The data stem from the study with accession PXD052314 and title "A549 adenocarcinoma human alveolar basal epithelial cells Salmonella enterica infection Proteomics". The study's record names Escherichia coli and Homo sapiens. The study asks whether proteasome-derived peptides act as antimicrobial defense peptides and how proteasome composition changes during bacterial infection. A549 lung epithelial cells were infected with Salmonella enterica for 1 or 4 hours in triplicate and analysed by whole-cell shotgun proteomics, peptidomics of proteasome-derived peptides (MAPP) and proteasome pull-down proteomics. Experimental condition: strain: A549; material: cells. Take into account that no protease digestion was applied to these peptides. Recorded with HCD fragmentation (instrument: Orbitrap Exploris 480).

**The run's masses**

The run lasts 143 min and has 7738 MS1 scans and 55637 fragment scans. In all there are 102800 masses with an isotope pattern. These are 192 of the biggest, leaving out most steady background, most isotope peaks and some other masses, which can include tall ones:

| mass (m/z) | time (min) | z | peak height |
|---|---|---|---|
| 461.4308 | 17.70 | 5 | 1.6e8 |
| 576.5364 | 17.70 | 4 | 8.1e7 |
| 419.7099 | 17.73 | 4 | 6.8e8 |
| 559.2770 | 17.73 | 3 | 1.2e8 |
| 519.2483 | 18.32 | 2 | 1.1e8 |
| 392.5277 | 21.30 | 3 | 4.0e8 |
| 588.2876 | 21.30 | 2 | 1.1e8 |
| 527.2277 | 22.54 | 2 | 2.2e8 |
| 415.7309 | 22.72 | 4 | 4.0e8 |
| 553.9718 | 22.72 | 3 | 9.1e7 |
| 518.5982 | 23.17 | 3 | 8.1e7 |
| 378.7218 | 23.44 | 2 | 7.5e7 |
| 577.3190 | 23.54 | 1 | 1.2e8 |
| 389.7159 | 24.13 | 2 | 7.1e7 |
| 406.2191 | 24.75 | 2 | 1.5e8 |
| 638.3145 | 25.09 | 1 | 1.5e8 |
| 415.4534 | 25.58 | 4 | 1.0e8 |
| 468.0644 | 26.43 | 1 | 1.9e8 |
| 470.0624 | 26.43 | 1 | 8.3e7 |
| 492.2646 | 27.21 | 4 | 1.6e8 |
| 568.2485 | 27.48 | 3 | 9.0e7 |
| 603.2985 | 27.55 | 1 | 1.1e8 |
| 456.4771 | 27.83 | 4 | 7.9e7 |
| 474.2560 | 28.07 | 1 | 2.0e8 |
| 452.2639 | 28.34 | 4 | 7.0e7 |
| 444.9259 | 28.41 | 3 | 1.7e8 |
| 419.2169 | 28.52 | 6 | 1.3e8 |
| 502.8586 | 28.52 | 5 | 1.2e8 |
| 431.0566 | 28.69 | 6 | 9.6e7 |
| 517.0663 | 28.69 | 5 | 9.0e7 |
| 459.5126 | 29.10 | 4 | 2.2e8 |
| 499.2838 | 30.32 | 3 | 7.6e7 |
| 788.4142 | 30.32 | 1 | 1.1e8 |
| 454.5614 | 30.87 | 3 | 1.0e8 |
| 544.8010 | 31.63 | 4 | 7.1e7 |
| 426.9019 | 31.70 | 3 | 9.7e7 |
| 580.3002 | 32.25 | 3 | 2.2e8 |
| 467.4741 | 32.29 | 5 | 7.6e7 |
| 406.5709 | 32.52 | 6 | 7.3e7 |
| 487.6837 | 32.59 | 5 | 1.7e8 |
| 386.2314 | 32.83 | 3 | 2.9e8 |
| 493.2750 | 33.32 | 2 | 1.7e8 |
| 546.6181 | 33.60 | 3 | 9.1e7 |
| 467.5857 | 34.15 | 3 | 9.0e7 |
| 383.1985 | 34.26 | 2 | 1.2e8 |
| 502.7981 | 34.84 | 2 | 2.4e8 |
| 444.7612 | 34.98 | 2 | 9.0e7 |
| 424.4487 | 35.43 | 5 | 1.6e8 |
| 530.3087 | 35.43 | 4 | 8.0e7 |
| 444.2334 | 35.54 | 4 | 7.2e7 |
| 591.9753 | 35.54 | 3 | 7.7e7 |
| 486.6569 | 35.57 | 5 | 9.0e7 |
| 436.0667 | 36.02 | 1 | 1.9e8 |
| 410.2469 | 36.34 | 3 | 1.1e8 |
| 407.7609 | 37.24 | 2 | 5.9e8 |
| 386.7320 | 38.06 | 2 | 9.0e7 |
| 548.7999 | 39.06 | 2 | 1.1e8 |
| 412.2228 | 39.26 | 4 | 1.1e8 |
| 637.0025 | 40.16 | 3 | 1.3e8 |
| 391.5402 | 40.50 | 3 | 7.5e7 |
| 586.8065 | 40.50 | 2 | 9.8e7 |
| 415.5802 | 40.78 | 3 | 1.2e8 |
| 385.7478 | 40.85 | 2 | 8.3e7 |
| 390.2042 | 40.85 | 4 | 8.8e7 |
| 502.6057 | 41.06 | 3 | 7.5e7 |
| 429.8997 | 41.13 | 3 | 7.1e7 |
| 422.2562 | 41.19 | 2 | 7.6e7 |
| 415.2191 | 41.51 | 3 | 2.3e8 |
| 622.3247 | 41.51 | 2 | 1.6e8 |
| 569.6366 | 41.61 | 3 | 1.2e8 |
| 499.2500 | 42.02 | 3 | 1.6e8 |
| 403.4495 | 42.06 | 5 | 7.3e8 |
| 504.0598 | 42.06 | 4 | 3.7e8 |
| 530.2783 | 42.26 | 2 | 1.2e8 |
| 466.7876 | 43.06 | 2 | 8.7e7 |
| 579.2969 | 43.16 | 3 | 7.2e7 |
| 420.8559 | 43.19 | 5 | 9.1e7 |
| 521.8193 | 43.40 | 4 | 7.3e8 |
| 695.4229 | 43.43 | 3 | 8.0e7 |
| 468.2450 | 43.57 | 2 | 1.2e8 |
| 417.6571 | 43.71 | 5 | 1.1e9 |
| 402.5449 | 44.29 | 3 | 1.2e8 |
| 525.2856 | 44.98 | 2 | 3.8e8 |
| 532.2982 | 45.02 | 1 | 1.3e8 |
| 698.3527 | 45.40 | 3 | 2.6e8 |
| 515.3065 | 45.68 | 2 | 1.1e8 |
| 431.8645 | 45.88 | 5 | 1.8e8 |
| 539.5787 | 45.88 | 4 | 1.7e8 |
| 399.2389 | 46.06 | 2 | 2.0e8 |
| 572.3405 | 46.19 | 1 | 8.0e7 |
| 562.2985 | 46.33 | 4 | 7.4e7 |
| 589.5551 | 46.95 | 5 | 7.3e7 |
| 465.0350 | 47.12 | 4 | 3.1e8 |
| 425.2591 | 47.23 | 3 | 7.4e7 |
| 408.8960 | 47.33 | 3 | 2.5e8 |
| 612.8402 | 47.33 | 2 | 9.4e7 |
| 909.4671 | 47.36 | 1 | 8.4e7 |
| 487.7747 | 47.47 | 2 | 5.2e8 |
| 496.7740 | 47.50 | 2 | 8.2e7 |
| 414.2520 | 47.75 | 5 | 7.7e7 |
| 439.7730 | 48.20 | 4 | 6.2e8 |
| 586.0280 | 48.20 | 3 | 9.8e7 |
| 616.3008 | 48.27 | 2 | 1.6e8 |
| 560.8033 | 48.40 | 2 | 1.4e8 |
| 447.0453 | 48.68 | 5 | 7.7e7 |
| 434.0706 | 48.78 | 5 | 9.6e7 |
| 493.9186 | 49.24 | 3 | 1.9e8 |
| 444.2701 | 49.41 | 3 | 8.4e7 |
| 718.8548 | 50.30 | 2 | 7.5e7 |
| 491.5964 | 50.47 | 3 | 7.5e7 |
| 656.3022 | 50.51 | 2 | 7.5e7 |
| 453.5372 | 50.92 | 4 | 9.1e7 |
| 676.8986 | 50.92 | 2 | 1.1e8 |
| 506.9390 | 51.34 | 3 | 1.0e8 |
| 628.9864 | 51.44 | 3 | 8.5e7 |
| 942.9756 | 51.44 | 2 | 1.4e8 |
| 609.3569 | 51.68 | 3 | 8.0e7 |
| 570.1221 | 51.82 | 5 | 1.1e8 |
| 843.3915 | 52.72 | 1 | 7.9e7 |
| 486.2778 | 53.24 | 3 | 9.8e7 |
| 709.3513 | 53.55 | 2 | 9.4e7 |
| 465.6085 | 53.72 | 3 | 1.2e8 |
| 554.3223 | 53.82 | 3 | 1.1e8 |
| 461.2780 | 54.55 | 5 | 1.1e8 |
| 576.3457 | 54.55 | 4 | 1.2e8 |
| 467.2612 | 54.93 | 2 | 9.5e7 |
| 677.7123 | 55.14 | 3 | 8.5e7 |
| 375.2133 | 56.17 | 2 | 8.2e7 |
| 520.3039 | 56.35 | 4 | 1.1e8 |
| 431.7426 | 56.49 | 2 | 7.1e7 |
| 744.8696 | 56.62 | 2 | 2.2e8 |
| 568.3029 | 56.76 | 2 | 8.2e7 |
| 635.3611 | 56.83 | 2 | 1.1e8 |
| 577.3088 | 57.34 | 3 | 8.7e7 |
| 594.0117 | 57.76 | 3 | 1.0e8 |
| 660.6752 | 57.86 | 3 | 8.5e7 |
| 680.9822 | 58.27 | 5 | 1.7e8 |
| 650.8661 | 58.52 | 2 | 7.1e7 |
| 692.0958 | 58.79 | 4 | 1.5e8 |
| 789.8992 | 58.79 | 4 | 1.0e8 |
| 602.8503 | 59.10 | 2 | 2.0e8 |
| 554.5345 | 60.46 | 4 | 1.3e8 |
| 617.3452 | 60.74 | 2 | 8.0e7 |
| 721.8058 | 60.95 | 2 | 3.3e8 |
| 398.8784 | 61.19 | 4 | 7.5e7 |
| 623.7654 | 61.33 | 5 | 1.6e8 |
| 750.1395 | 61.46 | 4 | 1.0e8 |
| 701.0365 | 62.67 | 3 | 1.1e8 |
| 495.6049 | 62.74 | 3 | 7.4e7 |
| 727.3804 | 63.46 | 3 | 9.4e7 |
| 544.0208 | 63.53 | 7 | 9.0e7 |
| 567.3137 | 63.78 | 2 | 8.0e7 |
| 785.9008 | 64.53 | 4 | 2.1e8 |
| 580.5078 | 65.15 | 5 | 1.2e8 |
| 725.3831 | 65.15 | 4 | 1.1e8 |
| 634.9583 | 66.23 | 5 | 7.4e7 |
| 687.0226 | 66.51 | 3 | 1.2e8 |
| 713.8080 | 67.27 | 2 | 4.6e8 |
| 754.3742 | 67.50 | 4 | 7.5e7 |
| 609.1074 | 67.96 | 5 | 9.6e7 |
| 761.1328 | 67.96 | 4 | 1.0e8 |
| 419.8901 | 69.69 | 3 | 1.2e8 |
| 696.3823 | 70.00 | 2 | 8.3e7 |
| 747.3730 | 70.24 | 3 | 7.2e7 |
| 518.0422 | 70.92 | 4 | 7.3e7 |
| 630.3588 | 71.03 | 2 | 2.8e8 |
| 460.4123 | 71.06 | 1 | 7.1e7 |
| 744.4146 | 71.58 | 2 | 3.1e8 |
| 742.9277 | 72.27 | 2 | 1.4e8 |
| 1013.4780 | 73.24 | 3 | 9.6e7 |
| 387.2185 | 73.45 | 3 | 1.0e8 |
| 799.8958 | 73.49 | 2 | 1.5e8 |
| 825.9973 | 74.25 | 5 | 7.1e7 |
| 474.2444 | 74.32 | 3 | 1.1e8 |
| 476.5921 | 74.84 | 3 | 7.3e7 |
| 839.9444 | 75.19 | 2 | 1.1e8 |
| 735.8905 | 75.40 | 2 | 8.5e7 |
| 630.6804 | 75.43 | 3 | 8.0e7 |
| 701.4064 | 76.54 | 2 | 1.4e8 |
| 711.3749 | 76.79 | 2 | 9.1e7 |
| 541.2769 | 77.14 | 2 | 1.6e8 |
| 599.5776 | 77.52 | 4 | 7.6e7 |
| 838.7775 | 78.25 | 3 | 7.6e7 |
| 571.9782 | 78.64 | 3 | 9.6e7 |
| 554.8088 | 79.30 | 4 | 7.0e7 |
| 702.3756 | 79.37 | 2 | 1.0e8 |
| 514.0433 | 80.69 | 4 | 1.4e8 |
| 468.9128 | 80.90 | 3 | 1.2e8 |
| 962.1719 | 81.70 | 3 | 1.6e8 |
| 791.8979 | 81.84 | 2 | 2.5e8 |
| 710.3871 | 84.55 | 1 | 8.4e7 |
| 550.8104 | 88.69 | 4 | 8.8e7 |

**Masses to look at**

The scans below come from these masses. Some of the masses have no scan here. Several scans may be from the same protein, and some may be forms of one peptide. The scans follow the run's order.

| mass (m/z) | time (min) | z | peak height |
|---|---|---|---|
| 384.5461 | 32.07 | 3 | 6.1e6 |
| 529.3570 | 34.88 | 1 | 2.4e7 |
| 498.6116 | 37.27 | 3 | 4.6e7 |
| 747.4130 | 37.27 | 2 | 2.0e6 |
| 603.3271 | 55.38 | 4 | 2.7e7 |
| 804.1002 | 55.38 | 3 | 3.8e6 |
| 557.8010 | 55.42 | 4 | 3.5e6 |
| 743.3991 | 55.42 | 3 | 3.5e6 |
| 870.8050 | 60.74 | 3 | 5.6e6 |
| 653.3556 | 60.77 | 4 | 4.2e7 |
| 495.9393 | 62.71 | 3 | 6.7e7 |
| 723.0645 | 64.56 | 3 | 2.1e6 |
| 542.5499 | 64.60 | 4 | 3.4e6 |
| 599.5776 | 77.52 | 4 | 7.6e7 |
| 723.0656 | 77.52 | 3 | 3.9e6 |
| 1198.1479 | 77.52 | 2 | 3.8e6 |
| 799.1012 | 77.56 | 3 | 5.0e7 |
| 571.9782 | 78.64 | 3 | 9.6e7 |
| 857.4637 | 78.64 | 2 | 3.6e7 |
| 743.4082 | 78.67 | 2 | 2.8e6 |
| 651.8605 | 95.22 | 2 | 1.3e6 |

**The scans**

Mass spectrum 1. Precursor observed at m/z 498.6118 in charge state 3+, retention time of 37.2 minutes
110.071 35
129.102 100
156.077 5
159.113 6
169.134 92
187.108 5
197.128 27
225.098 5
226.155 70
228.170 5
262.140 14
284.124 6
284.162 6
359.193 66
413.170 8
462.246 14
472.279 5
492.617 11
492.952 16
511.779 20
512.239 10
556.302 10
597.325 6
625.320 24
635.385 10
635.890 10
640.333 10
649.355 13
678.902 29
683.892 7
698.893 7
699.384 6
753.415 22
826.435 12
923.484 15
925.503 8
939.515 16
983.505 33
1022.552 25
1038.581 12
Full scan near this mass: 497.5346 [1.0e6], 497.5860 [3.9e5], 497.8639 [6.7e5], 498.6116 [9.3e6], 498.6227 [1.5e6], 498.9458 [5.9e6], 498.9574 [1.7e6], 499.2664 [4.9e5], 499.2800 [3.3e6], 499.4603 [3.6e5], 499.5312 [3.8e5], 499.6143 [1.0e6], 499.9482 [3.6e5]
Marked peaks:
ion	m/z
y2	262.140
y3	359.193
y4	472.279
y9	983.505
y10(2+)	556.302
y12(2+)	649.355
y13(2+)	698.893
b2	197.128
b3	284.162
b9	923.484
b9(2+)	462.246
b10	1022.552
b10(2+)	511.779
y11-NH3(2+)	597.325
a2	169.134
internal VS-CO	159.113
internal VS	187.108
internal KP	226.155
internal VK	228.170
internal PGE	284.124
internal PGEE	413.170
internal PGEEV	512.239
internal PGEEVI	625.320
Assignment: PVSVKPGEEVIPKD, probability 99%
Protein: Aldo-keto reductase family 1 member C1 (AKR1C1, Q04828) (or a close relative)

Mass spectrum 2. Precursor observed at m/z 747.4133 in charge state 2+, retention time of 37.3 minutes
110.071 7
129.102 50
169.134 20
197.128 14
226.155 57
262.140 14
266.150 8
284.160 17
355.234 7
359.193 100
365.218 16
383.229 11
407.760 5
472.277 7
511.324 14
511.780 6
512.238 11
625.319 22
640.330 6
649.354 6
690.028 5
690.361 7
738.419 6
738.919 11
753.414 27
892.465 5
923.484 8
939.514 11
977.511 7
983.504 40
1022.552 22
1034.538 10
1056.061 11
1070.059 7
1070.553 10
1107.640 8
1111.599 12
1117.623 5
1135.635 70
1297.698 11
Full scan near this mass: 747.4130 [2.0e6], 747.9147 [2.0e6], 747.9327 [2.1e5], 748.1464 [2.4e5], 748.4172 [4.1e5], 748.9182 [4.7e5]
Same neutral mass as scan 1, at another charge and at about the same time. Shared peaks include that scan's b9, b10, b10(2+), y2, y3, y4, y9 and y12(2+).
Marked peaks:
ion	m/z
y2	262.140
y3	359.193
y4	472.277
y9	983.504
y10	1111.599
y12	1297.698
y12(2+)	649.354
b2	197.128
b3	284.160
b4	383.229
b5	511.324
b9	923.484
b10	1022.552
b10(2+)	511.780
b11	1135.635
b3-H2O	266.150
b4-H2O	365.218
b11-H2O	1117.623
a2	169.134
a4	355.234
a11	1107.640
internal KP	226.155
internal PGEEV	512.238
internal PGEEVI	625.319
Assignment: PVSVKPGEEVIPKD, probability 99%
Protein: Aldo-keto reductase family 1 member C1 (AKR1C1, Q04828) (or a close relative)

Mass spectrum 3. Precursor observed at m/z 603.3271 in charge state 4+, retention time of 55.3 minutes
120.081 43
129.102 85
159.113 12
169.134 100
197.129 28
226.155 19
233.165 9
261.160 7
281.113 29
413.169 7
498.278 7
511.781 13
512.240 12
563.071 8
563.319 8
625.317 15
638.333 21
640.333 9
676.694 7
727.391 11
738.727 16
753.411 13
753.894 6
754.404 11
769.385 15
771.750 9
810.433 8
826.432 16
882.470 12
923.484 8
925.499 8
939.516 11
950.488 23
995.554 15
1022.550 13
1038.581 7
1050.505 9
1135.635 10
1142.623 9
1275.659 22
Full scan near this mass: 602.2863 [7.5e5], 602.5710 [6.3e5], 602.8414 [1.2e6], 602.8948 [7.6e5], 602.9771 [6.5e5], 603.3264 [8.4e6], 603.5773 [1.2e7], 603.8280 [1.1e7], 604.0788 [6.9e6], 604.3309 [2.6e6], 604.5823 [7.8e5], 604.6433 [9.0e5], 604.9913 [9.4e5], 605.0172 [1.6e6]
Compared with scan 1, this peptide measures about 916.47 Da heavier. Recurring here: scan 1's b2, b9, b10 and b10(2+). Moved by the same mass: that scan's y3 to 1275.659 (y11 here).
Marked peaks:
ion	m/z
y2	281.113
y9	1050.505
y11	1275.659
y11(2+)	638.333
y17(2+)	950.488
y18(3+)	676.694
y20(3+)	738.727
y21(3+)	771.750
b2	197.129
b9	923.484
b10	1022.550
b10(2+)	511.781
b11	1135.635
a2	169.134
internal KP	226.155
internal LF-CO	233.165
internal LF	261.160
internal PGEE	413.169
internal PGEEVI	625.317
F immonium	120.081
Assignment: PVSVKPGEEVIPKDENGKILFD, probability 90%
Protein: Aldo-keto reductase family 1 member C1 (AKR1C1, Q04828) (or a close relative)

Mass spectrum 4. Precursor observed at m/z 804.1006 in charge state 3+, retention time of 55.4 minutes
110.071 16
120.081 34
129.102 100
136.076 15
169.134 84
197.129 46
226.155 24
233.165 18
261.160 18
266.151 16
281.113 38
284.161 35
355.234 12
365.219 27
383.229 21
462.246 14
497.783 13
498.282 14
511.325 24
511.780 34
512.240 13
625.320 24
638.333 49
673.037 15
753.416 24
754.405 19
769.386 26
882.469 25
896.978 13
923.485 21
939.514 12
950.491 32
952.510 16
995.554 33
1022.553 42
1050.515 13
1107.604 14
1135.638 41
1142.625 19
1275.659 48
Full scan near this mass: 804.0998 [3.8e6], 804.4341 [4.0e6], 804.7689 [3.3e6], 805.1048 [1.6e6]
The same neutral mass as scan 3, in a different charge state and at about the same time. The peaks in common include that scan's b10, b10(2+), b11, y2, y9, y11, y11(2+) and y17(2+).
Marked peaks:
ion	m/z
y2	281.113
y9	1050.515
y11	1275.659
y11(2+)	638.333
y17(2+)	950.491
b2	197.129
b3	284.161
b4	383.229
b5	511.325
b9	923.485
b9(2+)	462.246
b10	1022.553
b10(2+)	511.780
b11	1135.638
b18(2+)	952.510
b3-H2O	266.151
b4-H2O	365.219
a2	169.134
a4	355.234
internal KP	226.155
internal LF-CO	233.165
internal LF	261.160
internal PGEEVI	625.320
F immonium	120.081
Assignment: PVSVKPGEEVIPKDENGKILFD, probability 90%
Protein: Aldo-keto reductase family 1 member C1 (AKR1C1, Q04828) (or a close relative)

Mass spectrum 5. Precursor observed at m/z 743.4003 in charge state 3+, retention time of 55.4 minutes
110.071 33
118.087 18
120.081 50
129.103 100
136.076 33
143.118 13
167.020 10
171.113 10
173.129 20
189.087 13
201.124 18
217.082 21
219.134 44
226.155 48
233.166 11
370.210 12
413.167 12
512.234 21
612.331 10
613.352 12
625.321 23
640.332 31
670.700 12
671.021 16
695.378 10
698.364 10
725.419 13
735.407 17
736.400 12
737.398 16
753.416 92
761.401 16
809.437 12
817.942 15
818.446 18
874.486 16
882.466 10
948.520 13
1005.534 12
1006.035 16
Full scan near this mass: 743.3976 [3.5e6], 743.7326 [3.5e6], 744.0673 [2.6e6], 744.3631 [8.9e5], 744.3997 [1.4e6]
Marked peaks:
ion	m/z
y1	118.087
y2	219.134
b2	226.155
b6	640.332
b7	753.416
b14(2+)	761.401
b15(2+)	817.942
b16(2+)	874.486
b18(2+)	1005.534
y2-H2O	201.124
b7-H2O	735.407
b15-NH3(2+)	809.437
a7	725.419
precursor-H2O(3+)	737.398
internal DT-CO	189.087
internal DT	217.082
internal PGEE	413.167
internal PGEEV	512.234
internal PGEEVI	625.321
F immonium	120.081
b15(2+) iso1	818.446
b18(2+) iso1	1006.035
Assignment: KPGEEVIPKDENGKILFDTV, probability 90%
Protein: Aldo-keto reductase family 1 member C1 (AKR1C1, Q04828) (or a close relative)

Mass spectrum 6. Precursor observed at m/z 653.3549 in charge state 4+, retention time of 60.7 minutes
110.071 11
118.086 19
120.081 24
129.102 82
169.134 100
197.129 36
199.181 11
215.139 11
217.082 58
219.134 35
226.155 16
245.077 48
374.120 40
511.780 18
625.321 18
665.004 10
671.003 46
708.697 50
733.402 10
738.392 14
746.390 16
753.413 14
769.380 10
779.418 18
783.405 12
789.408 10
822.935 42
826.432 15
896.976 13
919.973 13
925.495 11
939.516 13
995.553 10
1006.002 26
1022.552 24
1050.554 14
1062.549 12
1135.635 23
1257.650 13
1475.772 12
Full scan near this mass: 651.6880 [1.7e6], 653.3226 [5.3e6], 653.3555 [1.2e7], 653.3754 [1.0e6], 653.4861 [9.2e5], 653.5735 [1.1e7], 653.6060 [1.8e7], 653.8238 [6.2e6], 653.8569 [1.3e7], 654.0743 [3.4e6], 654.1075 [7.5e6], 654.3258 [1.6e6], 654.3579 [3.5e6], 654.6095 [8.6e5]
Relative to scan 4, the neutral mass is about 200.11 Da heavier. Shared peaks include scan 4's b2, b10, b10(2+) and b11. Shifted by that mass, divided by the ion's charge: scan 4's y11 to 1475.772 (y13 here), y11(2+) to 738.392 (y13(2+) here), y17(2+) to 1050.554 (y19(2+) here).
Marked peaks:
ion	m/z
y1	118.086
y2	219.134
y13	1475.772
y13(2+)	738.392
y19(2+)	1050.554
b2	197.129
b10	1022.552
b10(2+)	511.780
b11	1135.635
a2	169.134
internal PGEEVI	625.321
F immonium	120.081
Assignment: PVSVKPGEEVIPKDENGKILFDTV, probability 90%
Protein: Aldo-keto reductase family 1 member C1 (AKR1C1, Q04828) (or a close relative)

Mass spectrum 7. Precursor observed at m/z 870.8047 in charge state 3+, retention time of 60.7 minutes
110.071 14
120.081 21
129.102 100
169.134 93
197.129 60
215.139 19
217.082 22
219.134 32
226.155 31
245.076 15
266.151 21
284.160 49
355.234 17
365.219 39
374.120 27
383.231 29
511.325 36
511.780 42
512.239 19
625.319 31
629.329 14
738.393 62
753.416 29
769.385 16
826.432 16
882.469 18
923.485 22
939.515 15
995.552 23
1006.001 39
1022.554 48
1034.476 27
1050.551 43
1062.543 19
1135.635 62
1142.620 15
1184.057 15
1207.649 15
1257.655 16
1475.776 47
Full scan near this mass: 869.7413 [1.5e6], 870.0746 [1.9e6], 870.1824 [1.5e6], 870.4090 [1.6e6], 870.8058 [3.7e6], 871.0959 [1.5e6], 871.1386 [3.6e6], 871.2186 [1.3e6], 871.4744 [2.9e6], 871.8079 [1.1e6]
The same neutral mass as scan 6, in a different charge state and at about the same time. Recurring here: that scan's b2, b10, b10(2+), b11, y2, y13, y13(2+) and y19(2+).
Marked peaks:
ion	m/z
y2	219.134
y13	1475.776
y13(2+)	738.393
y19(2+)	1050.551
y22(2+)	1207.649
b2	197.129
b3	284.160
b4	383.231
b5	511.325
b9	923.485
b10	1022.554
b10(2+)	511.780
b11	1135.635
b3-H2O	266.151
b4-H2O	365.219
a2	169.134
a4	355.234
internal DT	217.082
internal KP	226.155
internal DE	245.076
internal PGEEV	512.239
internal PGEEVI	625.319
F immonium	120.081
Assignment: PVSVKPGEEVIPKDENGKILFDTV, probability 90%
Protein: Aldo-keto reductase family 1 member C1 (AKR1C1, Q04828) (or a close relative)

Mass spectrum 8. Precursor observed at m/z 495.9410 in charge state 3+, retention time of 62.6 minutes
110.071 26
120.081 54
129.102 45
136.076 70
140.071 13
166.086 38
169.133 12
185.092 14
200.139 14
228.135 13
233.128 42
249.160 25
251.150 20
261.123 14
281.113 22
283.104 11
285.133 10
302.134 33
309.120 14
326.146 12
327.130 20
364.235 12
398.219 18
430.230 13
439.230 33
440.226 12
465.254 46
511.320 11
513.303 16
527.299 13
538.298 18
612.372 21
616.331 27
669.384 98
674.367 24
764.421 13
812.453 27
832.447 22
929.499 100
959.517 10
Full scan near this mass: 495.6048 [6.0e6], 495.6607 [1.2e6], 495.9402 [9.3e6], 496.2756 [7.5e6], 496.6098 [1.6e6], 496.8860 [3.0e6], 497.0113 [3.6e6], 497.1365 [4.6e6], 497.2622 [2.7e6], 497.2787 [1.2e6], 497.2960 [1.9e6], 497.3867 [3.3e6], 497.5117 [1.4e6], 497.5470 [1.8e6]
Marked peaks:
ion	m/z
y3	302.134
y4	430.230
y6	616.331
y8	812.453
y9	959.517
b4	527.299
b5	674.367
y8-NH3(2+)	398.219
a2	249.160
internal LIH	364.235
H immonium	110.071
F immonium	120.081
Y immonium	136.076
Assignment: YLIHFPVSVKPGE, probability 90%
Protein: Aldo-keto reductase family 1 member C1 (AKR1C1, Q04828) (or a close relative)

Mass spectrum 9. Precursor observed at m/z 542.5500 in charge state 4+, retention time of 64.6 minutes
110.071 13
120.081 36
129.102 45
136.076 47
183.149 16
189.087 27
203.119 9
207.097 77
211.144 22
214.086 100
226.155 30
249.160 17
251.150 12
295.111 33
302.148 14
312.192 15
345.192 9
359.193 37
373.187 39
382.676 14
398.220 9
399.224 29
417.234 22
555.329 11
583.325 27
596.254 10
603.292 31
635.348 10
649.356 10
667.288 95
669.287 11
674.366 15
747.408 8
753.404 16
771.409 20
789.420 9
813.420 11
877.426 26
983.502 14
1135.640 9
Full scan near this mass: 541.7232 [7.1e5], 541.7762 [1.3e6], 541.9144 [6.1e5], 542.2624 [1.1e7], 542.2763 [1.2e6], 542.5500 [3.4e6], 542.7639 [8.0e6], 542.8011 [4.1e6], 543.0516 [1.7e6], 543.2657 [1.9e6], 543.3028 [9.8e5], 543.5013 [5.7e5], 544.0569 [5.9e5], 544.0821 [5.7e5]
Relative to scan 1, the neutral mass is about 673.36 Da heavier. Shared peaks include scan 1's y3, y9 and y12(2+).
Marked peaks:
ion	m/z
y3	359.193
y9	983.502
y12(2+)	649.356
y14(2+)	747.408
b5	674.366
b6	771.409
b6-H2O	753.404
a2	249.160
internal IHF	398.220
H immonium	110.071
F immonium	120.081
Y immonium	136.076
Assignment: YLIHFPVSVKPGEEVIPKD, probability 90%
Protein: Aldo-keto reductase family 1 member C1 (AKR1C1, Q04828) (or a close relative)

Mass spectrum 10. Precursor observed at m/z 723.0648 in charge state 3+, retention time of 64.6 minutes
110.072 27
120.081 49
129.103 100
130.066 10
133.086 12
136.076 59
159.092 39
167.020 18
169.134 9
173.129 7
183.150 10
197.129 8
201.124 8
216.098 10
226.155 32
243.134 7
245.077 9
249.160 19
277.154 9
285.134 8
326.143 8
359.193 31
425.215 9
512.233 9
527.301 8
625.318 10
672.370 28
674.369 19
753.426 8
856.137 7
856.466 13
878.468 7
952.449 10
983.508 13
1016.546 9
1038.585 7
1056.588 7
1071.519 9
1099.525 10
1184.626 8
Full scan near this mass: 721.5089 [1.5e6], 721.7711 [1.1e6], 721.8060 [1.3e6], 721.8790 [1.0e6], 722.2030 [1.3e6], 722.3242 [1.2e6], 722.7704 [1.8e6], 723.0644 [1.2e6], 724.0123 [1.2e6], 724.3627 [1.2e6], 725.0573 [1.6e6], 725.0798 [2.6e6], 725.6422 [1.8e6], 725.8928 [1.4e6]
Same neutral mass as scan 9, in a different charge state and at about the same time. The peaks in common include that scan's b5, y3 and y9.
Marked peaks:
ion	m/z
y3	359.193
y9	983.508
b2	277.154
b4	527.301
b5	674.369
b9	1056.588
b9-H2O	1038.585
a2	249.160
internal PGEEVI	625.318
H immonium	110.072
F immonium	120.081
Y immonium	136.076
Assignment: YLIHFPVSVKPGEEVIPKD, probability 90%
Protein: Aldo-keto reductase family 1 member C1 (AKR1C1, Q04828) (or a close relative)

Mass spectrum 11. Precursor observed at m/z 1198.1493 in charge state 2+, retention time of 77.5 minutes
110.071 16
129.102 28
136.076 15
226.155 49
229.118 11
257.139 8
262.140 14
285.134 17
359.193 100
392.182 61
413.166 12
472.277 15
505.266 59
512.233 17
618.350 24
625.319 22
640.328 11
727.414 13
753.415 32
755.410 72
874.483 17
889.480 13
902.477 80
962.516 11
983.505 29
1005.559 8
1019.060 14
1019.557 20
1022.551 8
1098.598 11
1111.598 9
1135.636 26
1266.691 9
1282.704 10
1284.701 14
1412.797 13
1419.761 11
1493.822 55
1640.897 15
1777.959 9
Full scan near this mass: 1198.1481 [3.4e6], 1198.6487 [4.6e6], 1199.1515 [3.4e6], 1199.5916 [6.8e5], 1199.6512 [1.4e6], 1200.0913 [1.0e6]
Compared with scan 10, this peptide measures about 228.11 Da heavier. The peaks in common include that scan's y3 and y9. Shifted by that mass: scan 10's b2 to 505.266 (b4 here), b4 to 755.410 (b6 here), b5 to 902.477 (b7 here), b9 to 1284.701 (b11 here).
Marked peaks:
ion	m/z
y2	262.140
y3	359.193
y4	472.277
y9	983.505
y10	1111.598
y14	1493.822
y15	1640.897
y16	1777.959
y16(2+)	889.480
b2	229.118
b3	392.182
b4	505.266
b5	618.350
b6	755.410
b7	902.477
b9	1098.598
b11	1284.701
b12	1412.797
b17(2+)	962.516
b18(2+)	1019.060
b11-H2O	1266.691
a6	727.414
a7	874.483
internal KP	226.155
internal HF-CO	257.139
internal HF	285.134
internal PGEE	413.166
internal PGEEV	512.233
internal PGEEVI	625.319
H immonium	110.071
Y immonium	136.076
b18(2+) iso1	1019.557
Assignment: DLYLIHFPVSVKPGEEVIPKD, probability 99%
Protein: Aldo-keto reductase family 1 member C1 (AKR1C1, Q04828) (or a close relative)

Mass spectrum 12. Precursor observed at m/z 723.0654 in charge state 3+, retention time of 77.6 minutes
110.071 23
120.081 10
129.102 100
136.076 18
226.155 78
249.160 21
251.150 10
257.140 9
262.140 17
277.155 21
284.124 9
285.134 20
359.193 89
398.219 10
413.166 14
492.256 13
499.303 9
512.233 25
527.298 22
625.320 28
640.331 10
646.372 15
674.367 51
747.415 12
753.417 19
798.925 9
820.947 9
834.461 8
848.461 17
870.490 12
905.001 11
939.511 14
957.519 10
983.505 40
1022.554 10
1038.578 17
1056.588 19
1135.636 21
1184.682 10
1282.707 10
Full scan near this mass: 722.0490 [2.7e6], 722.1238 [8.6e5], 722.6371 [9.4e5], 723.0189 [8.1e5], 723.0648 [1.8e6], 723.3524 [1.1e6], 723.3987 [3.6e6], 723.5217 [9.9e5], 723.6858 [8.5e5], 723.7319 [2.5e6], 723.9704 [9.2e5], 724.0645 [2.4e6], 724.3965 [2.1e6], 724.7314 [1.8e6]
The same precursor as scan 10, but 13 min later. Shared peaks include scan 10's b2, b4, b5, b9, y3 and y9.
Marked peaks:
ion	m/z
y2	262.140
y3	359.193
y9	983.505
y9(2+)	492.256
y14(2+)	747.415
y15(2+)	820.947
b2	277.155
b4	527.298
b5	674.367
b7	870.490
b8	957.519
b9	1056.588
b10	1184.682
b14(2+)	798.925
b15(2+)	848.461
b16(2+)	905.001
b8-H2O	939.511
b9-H2O	1038.578
a2	249.160
a4	499.303
a5	646.372
internal KP	226.155
internal IH	251.150
internal HF-CO	257.140
internal PGE	284.124
internal HF	285.134
internal IHF	398.219
internal PGEE	413.166
internal PGEEV	512.233
internal PGEEVI	625.320
H immonium	110.071
F immonium	120.081
Y immonium	136.076
Assignment: YLIHFPVSVKPGEEVIPKD, probability 99%
Protein: Aldo-keto reductase family 1 member C1 (AKR1C1, Q04828) (or a close relative)

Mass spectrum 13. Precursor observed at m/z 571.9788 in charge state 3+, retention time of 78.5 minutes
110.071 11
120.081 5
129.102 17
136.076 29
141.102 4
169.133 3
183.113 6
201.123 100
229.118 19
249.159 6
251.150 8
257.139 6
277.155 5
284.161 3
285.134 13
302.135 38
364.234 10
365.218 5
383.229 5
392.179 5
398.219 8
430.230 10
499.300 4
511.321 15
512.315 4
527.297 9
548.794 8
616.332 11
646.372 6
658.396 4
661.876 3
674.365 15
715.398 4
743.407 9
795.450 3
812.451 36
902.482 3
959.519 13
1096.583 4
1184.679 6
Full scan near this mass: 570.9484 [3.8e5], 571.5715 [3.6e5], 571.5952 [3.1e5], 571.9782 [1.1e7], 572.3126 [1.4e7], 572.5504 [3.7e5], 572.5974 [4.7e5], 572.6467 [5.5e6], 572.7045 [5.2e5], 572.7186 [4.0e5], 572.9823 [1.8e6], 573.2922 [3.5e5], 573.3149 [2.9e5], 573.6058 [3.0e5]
Against scan 8, the neutral mass is about 228.11 Da heavier. The peaks in common include scan 8's y3, y4, y6, y8 and y9. Moved by the same mass: that scan's b5 to 902.482 (b7 here).
Marked peaks:
ion	m/z
y3	302.135
y4	430.230
y6	616.332
y7	715.398
y8	812.451
y9	959.519
y10	1096.583
y10(2+)	548.794
y12(2+)	661.876
y13(2+)	743.407
b2	229.118
b3	392.179
b7	902.482
y8-NH3(2+)	398.219
a2	201.123
internal LY-CO	249.159
internal IH	251.150
internal HF-CO	257.139
internal LY	277.155
internal PVS	284.161
internal HF	285.134
internal LIH	364.234
internal PVSV	383.229
internal PVSVK	511.321
internal YLIH	527.297
H immonium	110.071
F immonium	120.081
Y immonium	136.076
Assignment: DLYLIHFPVSVKPGE, probability 99%
Protein: Aldo-keto reductase family 1 member C1 (AKR1C1, Q04828) (or a close relative)

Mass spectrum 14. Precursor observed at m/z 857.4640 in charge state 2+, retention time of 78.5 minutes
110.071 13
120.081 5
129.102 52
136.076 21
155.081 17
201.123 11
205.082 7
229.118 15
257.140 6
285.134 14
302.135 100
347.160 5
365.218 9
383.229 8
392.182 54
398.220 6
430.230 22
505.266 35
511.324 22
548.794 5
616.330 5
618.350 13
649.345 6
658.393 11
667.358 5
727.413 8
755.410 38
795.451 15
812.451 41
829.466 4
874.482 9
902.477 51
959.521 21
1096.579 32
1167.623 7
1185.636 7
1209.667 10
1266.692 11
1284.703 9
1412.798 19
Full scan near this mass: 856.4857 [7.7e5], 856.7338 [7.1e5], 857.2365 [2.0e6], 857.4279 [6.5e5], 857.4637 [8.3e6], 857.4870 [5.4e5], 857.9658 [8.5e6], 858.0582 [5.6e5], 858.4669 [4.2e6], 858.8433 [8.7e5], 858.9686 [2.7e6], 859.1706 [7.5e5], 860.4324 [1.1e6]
Same neutral mass as scan 13, at another charge and at about the same time. Shared peaks include scan 13's b7, y3, y4, y6, y8, y9, y10 and y10(2+).
Marked peaks:
ion	m/z
y2	205.082
y3	302.135
y4	430.230
y6	616.330
y8	812.451
y9	959.521
y10	1096.579
y10(2+)	548.794
y11	1209.667
b2	229.118
b3	392.182
b4	505.266
b5	618.350
b6	755.410
b7	902.477
b10	1185.636
b11	1284.703
b12	1412.798
y8-NH3(2+)	398.220
b10-H2O	1167.623
b11-H2O	1266.692
a2	201.123
a6	727.413
a7	874.482
internal PG	155.081
internal HF-CO	257.140
internal HF	285.134
internal PVSV	383.229
internal PVSVK	511.324
H immonium	110.071
F immonium	120.081
Y immonium	136.076
Assignment: DLYLIHFPVSVKPGE, probability 99%
Protein: Aldo-keto reductase family 1 member C1 (AKR1C1, Q04828) (or a close relative)

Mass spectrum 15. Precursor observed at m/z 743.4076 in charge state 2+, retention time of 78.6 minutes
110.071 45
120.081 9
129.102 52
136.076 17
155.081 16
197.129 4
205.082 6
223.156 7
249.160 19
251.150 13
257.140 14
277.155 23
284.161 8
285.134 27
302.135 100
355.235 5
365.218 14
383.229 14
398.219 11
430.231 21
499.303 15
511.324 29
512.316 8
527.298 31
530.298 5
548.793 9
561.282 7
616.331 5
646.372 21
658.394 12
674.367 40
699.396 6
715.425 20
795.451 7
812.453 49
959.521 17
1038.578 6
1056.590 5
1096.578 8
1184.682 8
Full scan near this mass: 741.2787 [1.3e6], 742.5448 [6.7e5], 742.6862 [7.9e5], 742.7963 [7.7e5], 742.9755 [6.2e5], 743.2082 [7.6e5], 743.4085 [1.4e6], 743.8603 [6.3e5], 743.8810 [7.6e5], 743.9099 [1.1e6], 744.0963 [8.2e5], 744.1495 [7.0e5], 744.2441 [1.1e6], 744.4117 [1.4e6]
The same neutral mass as scan 8, in a different charge state, but 16 min later. Shared peaks include that scan's b4, b5, y3, y4, y6, y8 and y9.
Marked peaks:
ion	m/z
y2	205.082
y3	302.135
y4	430.231
y6	616.331
y8	812.453
y9	959.521
y10	1096.578
y10(2+)	548.793
b2	277.155
b4	527.298
b5	674.367
b9	1056.590
b10	1184.682
y8-NH3(2+)	398.219
b9-H2O	1038.578
a2	249.160
a4	499.303
a5	646.372
internal PG	155.081
internal PV	197.129
internal IH-CO	223.156
internal IH	251.150
internal HF-CO	257.140
internal PVS	284.161
internal HF	285.134
internal PVSV	383.229
internal PVSVK	511.324
H immonium	110.071
F immonium	120.081
Y immonium	136.076
Assignment: YLIHFPVSVKPGE, probability 99%
Protein: Aldo-keto reductase family 1 member C1 (AKR1C1, Q04828) (or a close relative)

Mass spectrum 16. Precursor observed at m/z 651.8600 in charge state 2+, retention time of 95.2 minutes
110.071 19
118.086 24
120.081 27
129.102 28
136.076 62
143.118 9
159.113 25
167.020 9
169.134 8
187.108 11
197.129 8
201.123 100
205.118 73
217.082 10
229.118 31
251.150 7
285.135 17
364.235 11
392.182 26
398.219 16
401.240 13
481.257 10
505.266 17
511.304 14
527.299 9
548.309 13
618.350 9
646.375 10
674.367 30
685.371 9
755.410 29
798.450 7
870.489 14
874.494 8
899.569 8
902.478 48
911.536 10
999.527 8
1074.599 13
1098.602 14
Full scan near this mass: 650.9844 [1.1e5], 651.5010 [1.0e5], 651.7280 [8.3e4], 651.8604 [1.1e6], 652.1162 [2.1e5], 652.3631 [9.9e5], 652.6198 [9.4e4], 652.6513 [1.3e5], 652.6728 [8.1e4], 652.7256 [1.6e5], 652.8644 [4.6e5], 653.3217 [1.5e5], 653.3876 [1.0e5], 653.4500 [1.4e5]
Against scan 14, this peptide measures about 411.21 Da lighter. Shared peaks include that scan's b2, b3, b4, b5, b6 and b7. Shifted by that mass: that scan's y6 to 205.118 (y2 here), y8 to 401.240 (y4 here), y9 to 548.309 (y5 here), y10 to 685.371 (y6 here), y11 to 798.450 (y7 here).
Marked peaks:
ion	m/z
y1	118.086
y2	205.118
y4	401.240
y5	548.309
y6	685.371
y7	798.450
y8	911.536
y9	1074.599
b2	229.118
b3	392.182
b4	505.266
b5	618.350
b6	755.410
b7	902.478
b8	999.527
b9	1098.602
y2-H2O	187.108
a2	201.123
internal PV-CO	169.134
internal PV	197.129
internal IH	251.150
internal HF	285.135
internal LIH	364.235
internal IHF	398.219
internal HFPV	481.257
internal LIHF	511.304
internal YLIH	527.299
H immonium	110.071
F immonium	120.081
Y immonium	136.076
Assignment: DLYLIHFPVSV, probability 99%
Protein: Aldo-keto reductase family 1 member C1 (AKR1C1, Q04828) (or a close relative)

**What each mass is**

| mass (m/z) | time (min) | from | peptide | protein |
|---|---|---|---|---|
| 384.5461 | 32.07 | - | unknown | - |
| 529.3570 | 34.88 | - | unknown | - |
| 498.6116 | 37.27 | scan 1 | PVSVKPGEEVIPKD | AKR1C1 (or a close relative) |
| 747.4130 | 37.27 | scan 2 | PVSVKPGEEVIPKD | AKR1C1 (or a close relative) |
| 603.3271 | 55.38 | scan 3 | PVSVKPGEEVIPKDENGKILFD | AKR1C1 (or a close relative) |
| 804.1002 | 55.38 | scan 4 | PVSVKPGEEVIPKDENGKILFD | AKR1C1 (or a close relative) |
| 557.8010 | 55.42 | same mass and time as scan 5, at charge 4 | KPGEEVIPKDENGKILFDTV | AKR1C1 (or a close relative) |
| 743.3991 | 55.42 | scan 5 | KPGEEVIPKDENGKILFDTV | AKR1C1 (or a close relative) |
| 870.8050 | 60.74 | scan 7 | PVSVKPGEEVIPKDENGKILFDTV | AKR1C1 (or a close relative) |
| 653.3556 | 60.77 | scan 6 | PVSVKPGEEVIPKDENGKILFDTV | AKR1C1 (or a close relative) |
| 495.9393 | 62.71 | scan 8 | YLIHFPVSVKPGE | AKR1C1 (or a close relative) |
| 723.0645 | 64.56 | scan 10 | YLIHFPVSVKPGEEVIPKD | AKR1C1 (or a close relative) |
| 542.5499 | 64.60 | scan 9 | YLIHFPVSVKPGEEVIPKD | AKR1C1 (or a close relative) |
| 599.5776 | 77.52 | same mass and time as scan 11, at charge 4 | DLYLIHFPVSVKPGEEVIPKD | AKR1C1 (or a close relative) |
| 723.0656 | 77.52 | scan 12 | YLIHFPVSVKPGEEVIPKD | AKR1C1 (or a close relative) |
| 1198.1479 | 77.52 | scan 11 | DLYLIHFPVSVKPGEEVIPKD | AKR1C1 (or a close relative) |
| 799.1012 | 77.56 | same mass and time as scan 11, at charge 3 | DLYLIHFPVSVKPGEEVIPKD | AKR1C1 (or a close relative) |
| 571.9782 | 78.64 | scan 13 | DLYLIHFPVSVKPGE | AKR1C1 (or a close relative) |
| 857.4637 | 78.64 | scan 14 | DLYLIHFPVSVKPGE | AKR1C1 (or a close relative) |
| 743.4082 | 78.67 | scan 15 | YLIHFPVSVKPGE | AKR1C1 (or a close relative) |
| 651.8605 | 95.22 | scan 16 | DLYLIHFPVSV | AKR1C1 (or a close relative) |

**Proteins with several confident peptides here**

- Scans 1, 2, 3, 4, 5, 6, 7, 8, 9, 10, 11, 12, 13, 14, 15 and 16: 9 peptides of Aldo-keto reductase family 1 member C1 (AKR1C1, Q04828). These scans cover residues 112-142 of its 323 residues. Each could also come from a close relative.